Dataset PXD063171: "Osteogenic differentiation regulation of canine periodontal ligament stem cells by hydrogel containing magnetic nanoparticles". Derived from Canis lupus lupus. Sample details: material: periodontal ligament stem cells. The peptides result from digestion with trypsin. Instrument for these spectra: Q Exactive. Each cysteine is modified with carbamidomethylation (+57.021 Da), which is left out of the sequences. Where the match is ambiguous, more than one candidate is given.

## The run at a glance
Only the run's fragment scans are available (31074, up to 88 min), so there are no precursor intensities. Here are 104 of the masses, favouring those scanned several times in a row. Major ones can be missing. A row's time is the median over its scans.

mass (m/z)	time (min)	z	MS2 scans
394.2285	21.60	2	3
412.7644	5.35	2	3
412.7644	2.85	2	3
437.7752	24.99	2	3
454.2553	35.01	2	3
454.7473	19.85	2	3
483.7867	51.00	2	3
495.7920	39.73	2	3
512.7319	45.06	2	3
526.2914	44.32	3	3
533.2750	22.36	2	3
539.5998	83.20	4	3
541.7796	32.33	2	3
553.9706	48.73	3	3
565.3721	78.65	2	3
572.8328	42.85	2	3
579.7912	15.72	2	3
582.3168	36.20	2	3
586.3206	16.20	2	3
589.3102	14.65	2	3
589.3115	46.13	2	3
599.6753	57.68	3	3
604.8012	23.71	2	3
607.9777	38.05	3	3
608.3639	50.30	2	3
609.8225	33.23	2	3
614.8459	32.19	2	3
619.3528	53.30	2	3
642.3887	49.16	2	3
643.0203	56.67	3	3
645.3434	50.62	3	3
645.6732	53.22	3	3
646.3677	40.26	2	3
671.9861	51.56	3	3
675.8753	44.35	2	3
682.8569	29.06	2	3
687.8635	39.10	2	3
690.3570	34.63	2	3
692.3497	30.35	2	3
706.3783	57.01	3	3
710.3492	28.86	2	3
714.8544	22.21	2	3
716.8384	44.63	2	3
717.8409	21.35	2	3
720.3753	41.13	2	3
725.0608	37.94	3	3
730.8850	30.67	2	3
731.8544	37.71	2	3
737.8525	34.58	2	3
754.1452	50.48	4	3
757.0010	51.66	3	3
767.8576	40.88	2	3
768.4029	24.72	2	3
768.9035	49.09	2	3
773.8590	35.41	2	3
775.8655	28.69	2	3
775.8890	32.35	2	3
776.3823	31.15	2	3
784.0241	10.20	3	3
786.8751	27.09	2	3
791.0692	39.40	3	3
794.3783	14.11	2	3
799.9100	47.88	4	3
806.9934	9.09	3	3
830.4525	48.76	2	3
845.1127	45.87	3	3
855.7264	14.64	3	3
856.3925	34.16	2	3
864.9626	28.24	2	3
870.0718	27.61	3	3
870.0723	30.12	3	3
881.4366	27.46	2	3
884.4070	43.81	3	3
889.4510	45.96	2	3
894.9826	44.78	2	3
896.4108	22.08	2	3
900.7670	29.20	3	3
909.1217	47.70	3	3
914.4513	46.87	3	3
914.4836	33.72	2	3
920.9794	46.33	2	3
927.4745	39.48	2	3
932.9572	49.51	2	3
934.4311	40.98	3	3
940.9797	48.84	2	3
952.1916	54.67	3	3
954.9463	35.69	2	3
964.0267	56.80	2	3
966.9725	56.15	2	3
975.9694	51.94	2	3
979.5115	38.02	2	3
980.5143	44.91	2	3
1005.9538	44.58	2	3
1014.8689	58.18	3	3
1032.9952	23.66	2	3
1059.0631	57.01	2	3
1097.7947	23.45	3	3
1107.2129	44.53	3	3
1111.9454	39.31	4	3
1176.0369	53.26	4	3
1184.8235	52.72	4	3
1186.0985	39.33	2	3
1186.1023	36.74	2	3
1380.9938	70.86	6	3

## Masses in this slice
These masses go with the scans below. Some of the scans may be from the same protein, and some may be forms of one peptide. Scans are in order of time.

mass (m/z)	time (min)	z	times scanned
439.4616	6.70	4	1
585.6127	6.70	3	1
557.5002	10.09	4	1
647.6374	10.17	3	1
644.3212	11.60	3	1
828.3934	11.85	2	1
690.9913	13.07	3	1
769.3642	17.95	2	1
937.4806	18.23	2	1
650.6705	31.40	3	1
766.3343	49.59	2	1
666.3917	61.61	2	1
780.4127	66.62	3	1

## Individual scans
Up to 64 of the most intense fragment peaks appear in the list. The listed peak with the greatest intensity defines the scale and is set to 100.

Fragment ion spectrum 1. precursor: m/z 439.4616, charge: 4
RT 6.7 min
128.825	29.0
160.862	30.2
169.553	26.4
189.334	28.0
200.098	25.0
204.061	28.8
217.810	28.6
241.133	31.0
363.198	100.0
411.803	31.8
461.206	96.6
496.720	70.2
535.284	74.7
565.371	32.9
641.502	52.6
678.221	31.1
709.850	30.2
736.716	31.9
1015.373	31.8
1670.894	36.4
Peak labels: y3 at 363.198; y5 at 535.284; b9++ at 461.206; b10++ at 496.720
Matches: {"TAHVHTCGGAVETASTR": "good, 90%"}

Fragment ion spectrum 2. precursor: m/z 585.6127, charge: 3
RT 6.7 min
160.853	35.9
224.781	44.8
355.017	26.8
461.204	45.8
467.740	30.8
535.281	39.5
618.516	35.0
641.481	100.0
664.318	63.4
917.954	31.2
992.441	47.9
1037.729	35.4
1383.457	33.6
Peak labels: y5 at 535.281; y6 at 664.318; b9++ at 461.204; b10 at 992.441
Matches: {"TAHVHTCGGAVETASTR": "good, 90%"}

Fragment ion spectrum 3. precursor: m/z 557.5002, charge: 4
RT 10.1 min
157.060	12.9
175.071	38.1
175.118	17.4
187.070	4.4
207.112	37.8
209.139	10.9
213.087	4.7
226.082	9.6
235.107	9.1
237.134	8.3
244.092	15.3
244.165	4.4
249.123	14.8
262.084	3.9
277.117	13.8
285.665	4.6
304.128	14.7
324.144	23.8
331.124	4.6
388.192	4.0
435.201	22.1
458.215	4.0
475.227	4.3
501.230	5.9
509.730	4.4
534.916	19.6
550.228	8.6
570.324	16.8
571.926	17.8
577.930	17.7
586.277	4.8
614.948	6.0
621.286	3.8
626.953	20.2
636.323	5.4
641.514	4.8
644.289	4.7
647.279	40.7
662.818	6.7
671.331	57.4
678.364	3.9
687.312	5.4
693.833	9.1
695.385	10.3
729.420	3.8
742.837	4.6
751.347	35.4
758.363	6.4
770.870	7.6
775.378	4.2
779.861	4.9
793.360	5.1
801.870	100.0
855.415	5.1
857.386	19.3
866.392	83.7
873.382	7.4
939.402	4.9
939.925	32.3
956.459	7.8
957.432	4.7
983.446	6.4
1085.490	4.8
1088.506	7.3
Peak labels: y1 at 175.118; y3 at 435.201; y4 at 550.228; y5 at 647.279; y5++ at 324.144; y6 at 775.378; y6++ at 388.192; y9 at 1088.506; y11++ at 671.331; y12++ at 751.347; y12+++ at 501.230; y13++ at 801.870; y13+++ at 534.916; y14++ at 866.392; y14+++ at 577.930; y15++ at 939.925; y15+++ at 626.953; y16++ at 983.446; b2 at 175.071; y11-NH3++ at 662.818; y12-NH3++ at 742.837; y13-NH3++ at 793.360; y14-H2O++ at 857.386; b2-H2O at 157.060; b3-H2O at 244.092; b4-H2O at 331.124; int. SF-CO at 207.112; int. PD at 213.087; int. SF at 235.107; int. FE-CO at 249.123; int. TC at 262.084; int. FE at 277.117; int. PRPSEK at 695.385
Matches: {"SSSSFETCPRPSEKPDMER": "firm, 99%"}

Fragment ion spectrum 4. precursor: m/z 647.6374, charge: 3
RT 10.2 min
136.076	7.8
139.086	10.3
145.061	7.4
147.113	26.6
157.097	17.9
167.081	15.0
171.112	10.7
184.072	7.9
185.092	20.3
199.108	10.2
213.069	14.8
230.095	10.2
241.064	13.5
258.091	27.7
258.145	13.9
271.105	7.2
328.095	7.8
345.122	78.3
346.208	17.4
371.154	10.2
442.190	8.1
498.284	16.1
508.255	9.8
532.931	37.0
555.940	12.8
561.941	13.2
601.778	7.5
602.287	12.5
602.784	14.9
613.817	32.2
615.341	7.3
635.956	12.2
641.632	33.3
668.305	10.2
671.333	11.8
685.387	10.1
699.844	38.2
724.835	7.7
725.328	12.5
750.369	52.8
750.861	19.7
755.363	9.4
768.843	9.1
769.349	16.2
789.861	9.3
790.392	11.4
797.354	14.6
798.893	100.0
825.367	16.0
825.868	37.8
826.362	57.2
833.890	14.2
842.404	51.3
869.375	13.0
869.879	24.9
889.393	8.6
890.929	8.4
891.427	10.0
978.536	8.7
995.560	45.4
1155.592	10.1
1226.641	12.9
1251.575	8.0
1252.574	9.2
Peak labels: y1 at 147.113; y3 at 346.208; y6 at 685.387; y9 at 995.560; y9++ at 498.284; y10 at 1155.592; y11++ at 613.817; y12++ at 671.333; y13++ at 699.844; y14++ at 750.369; y15++ at 798.893; y15+++ at 532.931; y16++ at 842.404; y16+++ at 561.941; y17++ at 890.929; b2 at 258.091; b3 at 345.122; y2-NH3 at 258.145; y9-NH3 at 978.536; y16-NH3++ at 833.890; b17-NH3++ at 889.393; a2 at 230.095; precursor-H2O+++ at 641.632; int. PS-CO at 157.097; int. PS-H2O at 167.081; int. PT-CO at 171.112; int. PS at 185.092; int. PT at 199.108; int. PTGD at 371.154; int. PTGDA at 442.190; y17++ 13C at 891.427
Matches: {"CPSPTGDACPGRPLEAQK": "firm, 99%"}

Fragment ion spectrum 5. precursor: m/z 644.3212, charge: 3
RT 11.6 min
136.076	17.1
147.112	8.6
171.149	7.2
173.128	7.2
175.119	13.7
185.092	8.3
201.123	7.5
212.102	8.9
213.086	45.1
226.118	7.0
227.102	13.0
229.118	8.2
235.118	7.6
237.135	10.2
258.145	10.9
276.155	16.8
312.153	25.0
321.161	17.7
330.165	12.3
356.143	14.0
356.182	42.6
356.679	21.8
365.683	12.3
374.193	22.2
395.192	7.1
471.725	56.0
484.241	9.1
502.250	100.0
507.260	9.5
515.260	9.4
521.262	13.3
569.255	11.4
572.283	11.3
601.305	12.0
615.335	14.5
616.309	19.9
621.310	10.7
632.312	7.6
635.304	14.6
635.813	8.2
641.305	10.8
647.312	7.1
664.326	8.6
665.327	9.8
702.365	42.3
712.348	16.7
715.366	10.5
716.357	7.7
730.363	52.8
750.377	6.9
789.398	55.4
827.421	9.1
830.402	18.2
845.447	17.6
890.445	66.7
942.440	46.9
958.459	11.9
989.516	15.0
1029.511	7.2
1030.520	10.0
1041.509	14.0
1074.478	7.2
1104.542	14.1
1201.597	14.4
Peak labels: y1 at 147.112; y2 at 276.155; y4 at 502.250; y5 at 615.335; y6 at 702.365; y7 at 789.398; y8 at 890.445; y9 at 989.516; y10 at 1104.542; y11 at 1201.597; y11++ at 601.305; b2 at 237.135; b3 at 374.193; b6++ at 330.165; b7 at 730.363; b7++ at 365.683; b8 at 827.421; b9 at 942.440; b9++ at 471.725; b10 at 1041.509; b10++ at 521.262; b14++ at 715.366; y2-H2O at 258.145; y4-H2O at 484.241; b3-H2O at 356.182; b6-H2O++ at 321.161; b7-H2O at 712.348; b7-H2O++ at 356.679; int. VT-CO at 173.128; int. PD-CO at 185.092; int. VT at 201.123; int. PD at 213.086; int. PE at 227.102; int. HP at 235.118; int. PDV at 312.153; int. PEE at 356.143; int. PTSAPD at 569.255
Matches: {"HVHPTSAPDVTSSLPEEK": "firm, 99%"}

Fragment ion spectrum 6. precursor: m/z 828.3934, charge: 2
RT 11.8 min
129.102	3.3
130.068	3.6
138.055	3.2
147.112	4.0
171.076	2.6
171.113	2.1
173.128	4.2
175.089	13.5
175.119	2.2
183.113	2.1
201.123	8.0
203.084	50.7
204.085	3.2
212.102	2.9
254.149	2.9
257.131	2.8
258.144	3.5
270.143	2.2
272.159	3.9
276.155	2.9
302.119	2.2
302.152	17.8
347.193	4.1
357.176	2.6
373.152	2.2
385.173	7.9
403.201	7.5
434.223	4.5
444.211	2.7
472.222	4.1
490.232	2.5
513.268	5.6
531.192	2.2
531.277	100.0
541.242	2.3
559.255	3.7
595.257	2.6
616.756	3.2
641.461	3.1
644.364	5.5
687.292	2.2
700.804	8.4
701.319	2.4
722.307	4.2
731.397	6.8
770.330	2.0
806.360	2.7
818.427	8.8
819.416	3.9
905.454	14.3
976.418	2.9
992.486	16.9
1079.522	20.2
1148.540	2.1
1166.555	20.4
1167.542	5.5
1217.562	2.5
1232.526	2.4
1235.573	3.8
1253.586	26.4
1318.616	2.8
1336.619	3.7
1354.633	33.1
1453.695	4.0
Peak labels: y1 at 147.112; y2 at 276.155; y3 at 347.193; y4 at 434.223; y5 at 531.277; y6 at 644.364; y7 at 731.397; y8 at 818.427; y9 at 905.454; y10 at 992.486; y11 at 1079.522; y12 at 1166.555; y13 at 1253.586; y14 at 1354.633; y15 at 1453.695; b2 at 203.084; b3 at 302.152; b4 at 403.201; b5 at 490.232; y1-H2O at 129.102; y2-H2O at 258.144; y5-H2O at 513.268; y12-H2O at 1148.540; y13-H2O at 1235.573; y14-H2O at 1336.619; b5-H2O at 472.222; b6-H2O at 559.255; a2 at 175.089; int. AV at 171.113; int. VT-CO at 173.128; int. VT-H2O at 183.113; int. VT at 201.123; int. AVT-H2O at 254.149; int. AVT at 272.159; int. PSAE at 385.173; b2 13C at 204.085
Matches: {"MAVTSSSSSSSIPSAEK": "firm, 99%"}

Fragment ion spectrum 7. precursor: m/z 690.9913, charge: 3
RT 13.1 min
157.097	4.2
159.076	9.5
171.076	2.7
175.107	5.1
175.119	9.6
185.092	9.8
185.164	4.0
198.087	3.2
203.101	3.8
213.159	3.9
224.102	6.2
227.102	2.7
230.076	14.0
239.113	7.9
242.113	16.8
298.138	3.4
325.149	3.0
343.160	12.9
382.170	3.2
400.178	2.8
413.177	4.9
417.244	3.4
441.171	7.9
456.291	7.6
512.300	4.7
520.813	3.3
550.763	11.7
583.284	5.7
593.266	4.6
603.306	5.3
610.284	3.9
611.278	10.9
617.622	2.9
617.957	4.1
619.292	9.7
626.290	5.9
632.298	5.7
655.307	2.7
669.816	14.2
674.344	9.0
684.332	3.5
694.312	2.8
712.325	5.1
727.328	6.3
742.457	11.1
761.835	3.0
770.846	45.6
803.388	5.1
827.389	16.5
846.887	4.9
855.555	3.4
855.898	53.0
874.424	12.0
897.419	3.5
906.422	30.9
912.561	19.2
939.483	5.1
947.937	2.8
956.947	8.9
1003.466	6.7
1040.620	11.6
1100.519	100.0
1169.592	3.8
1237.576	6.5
Peak labels: y1 at 175.119; y3 at 417.244; y5 at 603.306; y6 at 674.344; y7 at 803.388; y8 at 874.424; y9 at 1003.466; y10 at 1100.519; y10++ at 550.763; y11 at 1237.576; y11++ at 619.292; y12++ at 669.816; y13++ at 727.328; y14++ at 770.846; y15++ at 827.389; y16++ at 855.898; y17++ at 906.422; y18++ at 956.947; b2 at 159.076; y11-H2O++ at 610.284; y14-H2O++ at 761.835; y16-H2O++ at 846.887; y17-H2O++ at 897.419; y18-H2O++ at 947.937; b3-H2O at 242.113; b4-H2O at 343.160; b5-H2O at 400.178; int. TT-CO at 175.107; int. TT-H2O at 185.092; int. TT at 203.101; int. PE at 227.102; int. TH at 239.113; int. PEA at 298.138; int. SDTH at 441.171
Matches: {"ASTTGISDTHPEAEAGELER": "firm, 99%"}

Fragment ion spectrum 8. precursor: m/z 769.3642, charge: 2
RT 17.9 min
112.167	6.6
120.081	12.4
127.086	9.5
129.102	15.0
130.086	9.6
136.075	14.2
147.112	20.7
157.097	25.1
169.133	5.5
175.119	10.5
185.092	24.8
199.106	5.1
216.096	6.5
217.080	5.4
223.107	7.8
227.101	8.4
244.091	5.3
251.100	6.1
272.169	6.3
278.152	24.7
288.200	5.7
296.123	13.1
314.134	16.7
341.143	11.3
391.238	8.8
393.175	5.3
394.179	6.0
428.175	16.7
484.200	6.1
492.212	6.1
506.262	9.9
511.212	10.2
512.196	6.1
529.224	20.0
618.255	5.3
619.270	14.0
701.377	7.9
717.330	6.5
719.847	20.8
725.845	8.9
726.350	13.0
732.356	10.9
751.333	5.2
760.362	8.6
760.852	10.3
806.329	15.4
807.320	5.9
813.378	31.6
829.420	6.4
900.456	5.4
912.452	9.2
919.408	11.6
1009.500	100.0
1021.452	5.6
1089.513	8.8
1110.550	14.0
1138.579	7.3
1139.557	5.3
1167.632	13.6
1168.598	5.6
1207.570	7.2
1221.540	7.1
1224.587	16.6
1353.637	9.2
Peak labels: y1 at 147.112; y2 at 278.152; y3 at 391.238; y4 at 506.262; y6 at 726.350; y7 at 813.378; y8 at 912.452; y9 at 1009.500; y10 at 1110.550; y11 at 1224.587; y12 at 1353.637; y13++ at 725.845; b2 at 185.092; b3 at 314.134; b4 at 428.175; b5 at 529.224; y1-H2O at 129.102; y1-NH3 at 130.086; y11-NH3 at 1207.570; y13-NH3++ at 717.330; b3-H2O at 296.123; b5-H2O at 511.212; b5-NH3 at 512.196; a2 at 157.097; precursor-H2O++ at 760.362; precursor-NH3++ at 760.852; int. TP at 199.106; int. NT at 216.096; int. PE at 227.101; int. EN at 244.091; int. PEN at 341.143; int. PVSGYD at 619.270; immonium Y at 136.075
Matches: {"SPENTPVSGYDIMK": "firm, 99%"}

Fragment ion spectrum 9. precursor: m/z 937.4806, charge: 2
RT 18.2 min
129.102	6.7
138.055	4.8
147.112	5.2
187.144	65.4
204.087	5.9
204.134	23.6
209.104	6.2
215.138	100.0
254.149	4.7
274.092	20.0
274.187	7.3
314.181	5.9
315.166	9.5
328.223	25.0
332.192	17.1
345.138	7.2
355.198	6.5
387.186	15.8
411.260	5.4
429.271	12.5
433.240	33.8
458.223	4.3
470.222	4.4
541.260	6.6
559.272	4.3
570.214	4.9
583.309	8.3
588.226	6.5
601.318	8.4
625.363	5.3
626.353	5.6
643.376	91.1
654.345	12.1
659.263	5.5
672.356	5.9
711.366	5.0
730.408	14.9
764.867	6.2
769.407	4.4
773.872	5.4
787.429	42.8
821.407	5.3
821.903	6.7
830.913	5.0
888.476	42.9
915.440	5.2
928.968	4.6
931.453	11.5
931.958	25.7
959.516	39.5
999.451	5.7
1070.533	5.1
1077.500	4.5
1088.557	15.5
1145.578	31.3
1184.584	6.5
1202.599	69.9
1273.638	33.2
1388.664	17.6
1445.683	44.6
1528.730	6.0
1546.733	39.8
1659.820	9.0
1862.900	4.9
Peak labels: y1 at 147.112; y2 at 204.134; y3 at 332.192; y4 at 433.240; y6 at 643.376; y7 at 730.408; y8 at 787.429; y9 at 888.476; y10 at 959.516; y11 at 1088.557; y12 at 1145.578; y13 at 1202.599; y14 at 1273.638; y15 at 1388.664; y16 at 1445.683; y17 at 1546.733; y17++ at 773.872; y18 at 1659.820; b2 at 215.138; b3 at 328.223; b4 at 429.271; b6 at 601.318; b7 at 672.356; b10 at 915.440; y1-H2O at 129.102; y3-H2O at 314.181; y3-NH3 at 315.166; y6-H2O at 625.363; y6-NH3 at 626.353; y13-H2O at 1184.584; y17-H2O at 1528.730; y17-H2O++ at 764.867; y18-H2O++ at 821.407; y18-NH3++ at 821.903; b4-H2O at 411.260; b6-H2O at 583.309; b7-H2O at 654.345; b8-H2O at 711.366; a2 at 187.144; precursor-NH3++ at 928.968; int. TGDA at 345.138; int. GSPL at 355.198; int. LTGD at 387.186
Matches: {"TLLTGDAGGEATGSPLTQGK": "firm, 99%"}

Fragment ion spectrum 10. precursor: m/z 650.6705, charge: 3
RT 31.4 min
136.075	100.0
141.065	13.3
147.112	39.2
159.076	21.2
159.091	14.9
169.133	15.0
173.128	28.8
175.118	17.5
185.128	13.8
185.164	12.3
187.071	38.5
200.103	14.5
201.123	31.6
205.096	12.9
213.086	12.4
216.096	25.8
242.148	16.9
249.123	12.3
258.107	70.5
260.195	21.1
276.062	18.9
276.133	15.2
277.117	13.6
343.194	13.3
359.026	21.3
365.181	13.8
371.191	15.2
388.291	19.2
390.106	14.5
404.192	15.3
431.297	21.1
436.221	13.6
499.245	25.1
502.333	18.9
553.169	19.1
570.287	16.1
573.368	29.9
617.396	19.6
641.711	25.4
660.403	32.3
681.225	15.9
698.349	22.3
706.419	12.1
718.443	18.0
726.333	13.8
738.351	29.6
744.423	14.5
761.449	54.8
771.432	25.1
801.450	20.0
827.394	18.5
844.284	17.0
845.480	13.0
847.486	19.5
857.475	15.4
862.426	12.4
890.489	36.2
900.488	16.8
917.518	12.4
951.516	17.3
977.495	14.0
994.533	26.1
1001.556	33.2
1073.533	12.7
Peak labels: y1 at 147.112; y2 at 260.195; y3 at 431.297; y4 at 502.333; y5 at 573.368; y6 at 660.403; y7 at 761.449; y8 at 890.489; b2 at 187.071; b3 at 258.107; b4 at 371.191; b5 at 499.245; b6 at 570.287; b8 at 698.349; y7-NH3 at 744.423; a2 at 159.076; a4 at 343.194; int. AGA at 200.103; int. GAS at 216.096
Matches: {"ADALQAGASQFETSAAK(carb)LK": "good, 90%"}

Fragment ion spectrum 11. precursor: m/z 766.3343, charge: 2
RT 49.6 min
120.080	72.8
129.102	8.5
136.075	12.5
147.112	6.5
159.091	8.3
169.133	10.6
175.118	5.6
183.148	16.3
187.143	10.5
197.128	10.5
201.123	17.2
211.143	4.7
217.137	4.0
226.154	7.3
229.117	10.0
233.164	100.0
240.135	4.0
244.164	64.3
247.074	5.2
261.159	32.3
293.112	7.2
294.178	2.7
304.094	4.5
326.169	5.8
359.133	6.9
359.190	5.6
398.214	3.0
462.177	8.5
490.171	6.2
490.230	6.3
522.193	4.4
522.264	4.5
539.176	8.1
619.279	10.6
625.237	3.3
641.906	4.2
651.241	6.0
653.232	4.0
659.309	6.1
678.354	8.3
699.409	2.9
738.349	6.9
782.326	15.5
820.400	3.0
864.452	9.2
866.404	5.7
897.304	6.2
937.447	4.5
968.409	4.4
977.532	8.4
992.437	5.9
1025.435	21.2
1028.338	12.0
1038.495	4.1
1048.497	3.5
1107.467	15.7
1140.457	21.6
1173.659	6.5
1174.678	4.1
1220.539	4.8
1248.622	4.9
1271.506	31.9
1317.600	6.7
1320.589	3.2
Peak labels: y1 at 147.112; y2 at 244.164; y3 at 359.190; y4 at 490.230; y5 at 619.279; y6 at 782.326; y7 at 968.409; y8 at 1025.435; y9 at 1140.457; y10 at 1271.506; b2 at 261.159; y1-H2O at 129.102; y2-H2O at 226.154; a2 at 233.164; int. MD at 247.074; int. YE at 293.112; int. MDG at 304.094; int. DGW at 359.133; int. MDGW at 490.171; int. DGWY at 522.193; int. YEMD at 539.176; immonium F at 120.080; immonium Y at 136.075; immonium W at 159.091
Matches: {"FIMDGWYEMDPK": "firm, 99%"}

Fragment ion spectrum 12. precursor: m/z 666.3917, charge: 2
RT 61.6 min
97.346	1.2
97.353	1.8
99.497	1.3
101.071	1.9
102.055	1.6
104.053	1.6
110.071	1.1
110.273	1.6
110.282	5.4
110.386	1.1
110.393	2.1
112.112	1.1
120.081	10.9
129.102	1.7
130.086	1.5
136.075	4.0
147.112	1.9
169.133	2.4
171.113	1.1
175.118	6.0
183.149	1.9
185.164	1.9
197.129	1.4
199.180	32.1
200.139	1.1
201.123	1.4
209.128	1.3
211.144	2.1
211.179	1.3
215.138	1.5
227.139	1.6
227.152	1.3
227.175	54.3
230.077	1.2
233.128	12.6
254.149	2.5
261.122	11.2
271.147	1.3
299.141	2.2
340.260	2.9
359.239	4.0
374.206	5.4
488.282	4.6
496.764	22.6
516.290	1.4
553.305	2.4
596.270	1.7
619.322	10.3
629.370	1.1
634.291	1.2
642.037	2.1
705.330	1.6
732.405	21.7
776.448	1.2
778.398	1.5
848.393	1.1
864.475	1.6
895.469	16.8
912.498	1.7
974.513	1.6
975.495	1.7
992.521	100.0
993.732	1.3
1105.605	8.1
Peak labels: y1 at 175.118; y3 at 359.239; y4 at 488.282; y5 at 619.322; y6 at 732.405; y7 at 895.469; y8 at 992.521; y8++ at 496.764; y9 at 1105.605; y9++ at 553.305; b2 at 227.175; b3 at 340.260; y8-H2O at 974.513; y8-NH3 at 975.495; a2 at 199.180; int. IP-CO at 183.149; int. IP at 211.144; int. PY-CO at 233.128; int. PY at 261.122; int. IPY at 374.206; int. PYLME at 634.291; int. PYLMEA at 705.330; immonium E at 102.055; immonium M at 104.053; immonium Y at 136.075
Matches: {"LLIPYLMEAIR": "firm, 99%"}

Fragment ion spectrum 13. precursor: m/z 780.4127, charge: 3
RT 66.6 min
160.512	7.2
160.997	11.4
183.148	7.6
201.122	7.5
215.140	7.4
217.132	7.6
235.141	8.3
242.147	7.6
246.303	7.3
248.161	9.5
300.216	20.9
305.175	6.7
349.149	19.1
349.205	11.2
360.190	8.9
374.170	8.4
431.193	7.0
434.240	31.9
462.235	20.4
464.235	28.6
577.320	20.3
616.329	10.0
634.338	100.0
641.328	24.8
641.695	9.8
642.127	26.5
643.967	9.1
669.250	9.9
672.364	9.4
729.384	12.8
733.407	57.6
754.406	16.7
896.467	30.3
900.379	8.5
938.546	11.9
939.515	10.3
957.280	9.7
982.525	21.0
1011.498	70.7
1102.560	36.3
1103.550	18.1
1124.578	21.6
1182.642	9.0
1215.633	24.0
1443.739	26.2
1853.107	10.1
Peak labels: y2 at 248.161; y3 at 349.205; y4 at 464.235; y5 at 577.320; y6 at 634.338; y7 at 733.407; y8 at 896.467; y9 at 1011.498; y10 at 1124.578; y17++ at 939.515; b3 at 242.147; b5 at 462.235; b7 at 672.364; b8 at 729.384; b11 at 1102.560; b12 at 1215.633; b14 at 1443.739; y6-H2O at 616.329; a5 at 434.240; int. GAGY at 349.149; int. PFE at 374.170; int. GPFE at 431.193; int. PLGPFE at 641.328
Matches: {"LGAGYPLGPFELLDYVGLDTTK": "firm, 99%"}

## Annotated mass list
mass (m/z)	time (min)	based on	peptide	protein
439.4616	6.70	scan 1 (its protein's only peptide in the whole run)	TAHVHTCGGAVETASTR	VNN1 (rests on one peptide)
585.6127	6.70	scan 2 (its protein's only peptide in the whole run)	TAHVHTCGGAVETASTR	VNN1 (rests on one peptide)
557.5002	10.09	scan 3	SSSSFETCPRPSEKPDMER	Myosin phosphatase Rho-interacting protein (A0A8C0M244)
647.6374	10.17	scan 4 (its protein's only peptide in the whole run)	CPSPTGDACPGRPLEAQK	CILP2 (rests on one peptide)
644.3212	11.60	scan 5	HVHPTSAPDVTSSLPEEK	Myosin phosphatase Rho-interacting protein (A0A8C0M244)
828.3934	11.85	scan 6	MAVTSSSSSSSIPSAEK	Myosin phosphatase Rho-interacting protein (A0A8C0M244)
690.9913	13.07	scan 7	ASTTGISDTHPEAEAGELER	Myosin phosphatase Rho-interacting protein (A0A8C0M244)
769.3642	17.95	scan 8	SPENTPVSGYDIMK	Myosin phosphatase Rho-interacting protein (A0A8C0M244)
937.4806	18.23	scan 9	TLLTGDAGGEATGSPLTQGK	Myosin phosphatase Rho-interacting protein (A0A8C0M244)
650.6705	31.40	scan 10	ADALQAGASQFETSAAK(carb)LK	VAMP3
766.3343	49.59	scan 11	FIMDGWYEMDPK	HADH
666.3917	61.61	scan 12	LLIPYLMEAIR	HADH
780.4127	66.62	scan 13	LGAGYPLGPFELLDYVGLDTTK	HADH

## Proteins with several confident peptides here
- Scans 3, 5, 6, 7, 8 and 9: 6 peptides of Myosin phosphatase Rho-interacting protein (A0A8C0M244). These scans cover residues 175-191, 596-613, 616-634, 675-694, 990-1009 and 1089-1102 of its 1150 residues.
- Scans 11, 12 and 13: 3 peptides of Hydroxyacyl-coenzyme A dehydrogenase, mitochondrial (HADH, A0A8C0Z3V0). These scans cover residues 281-291 and 309-342 of its 373 residues.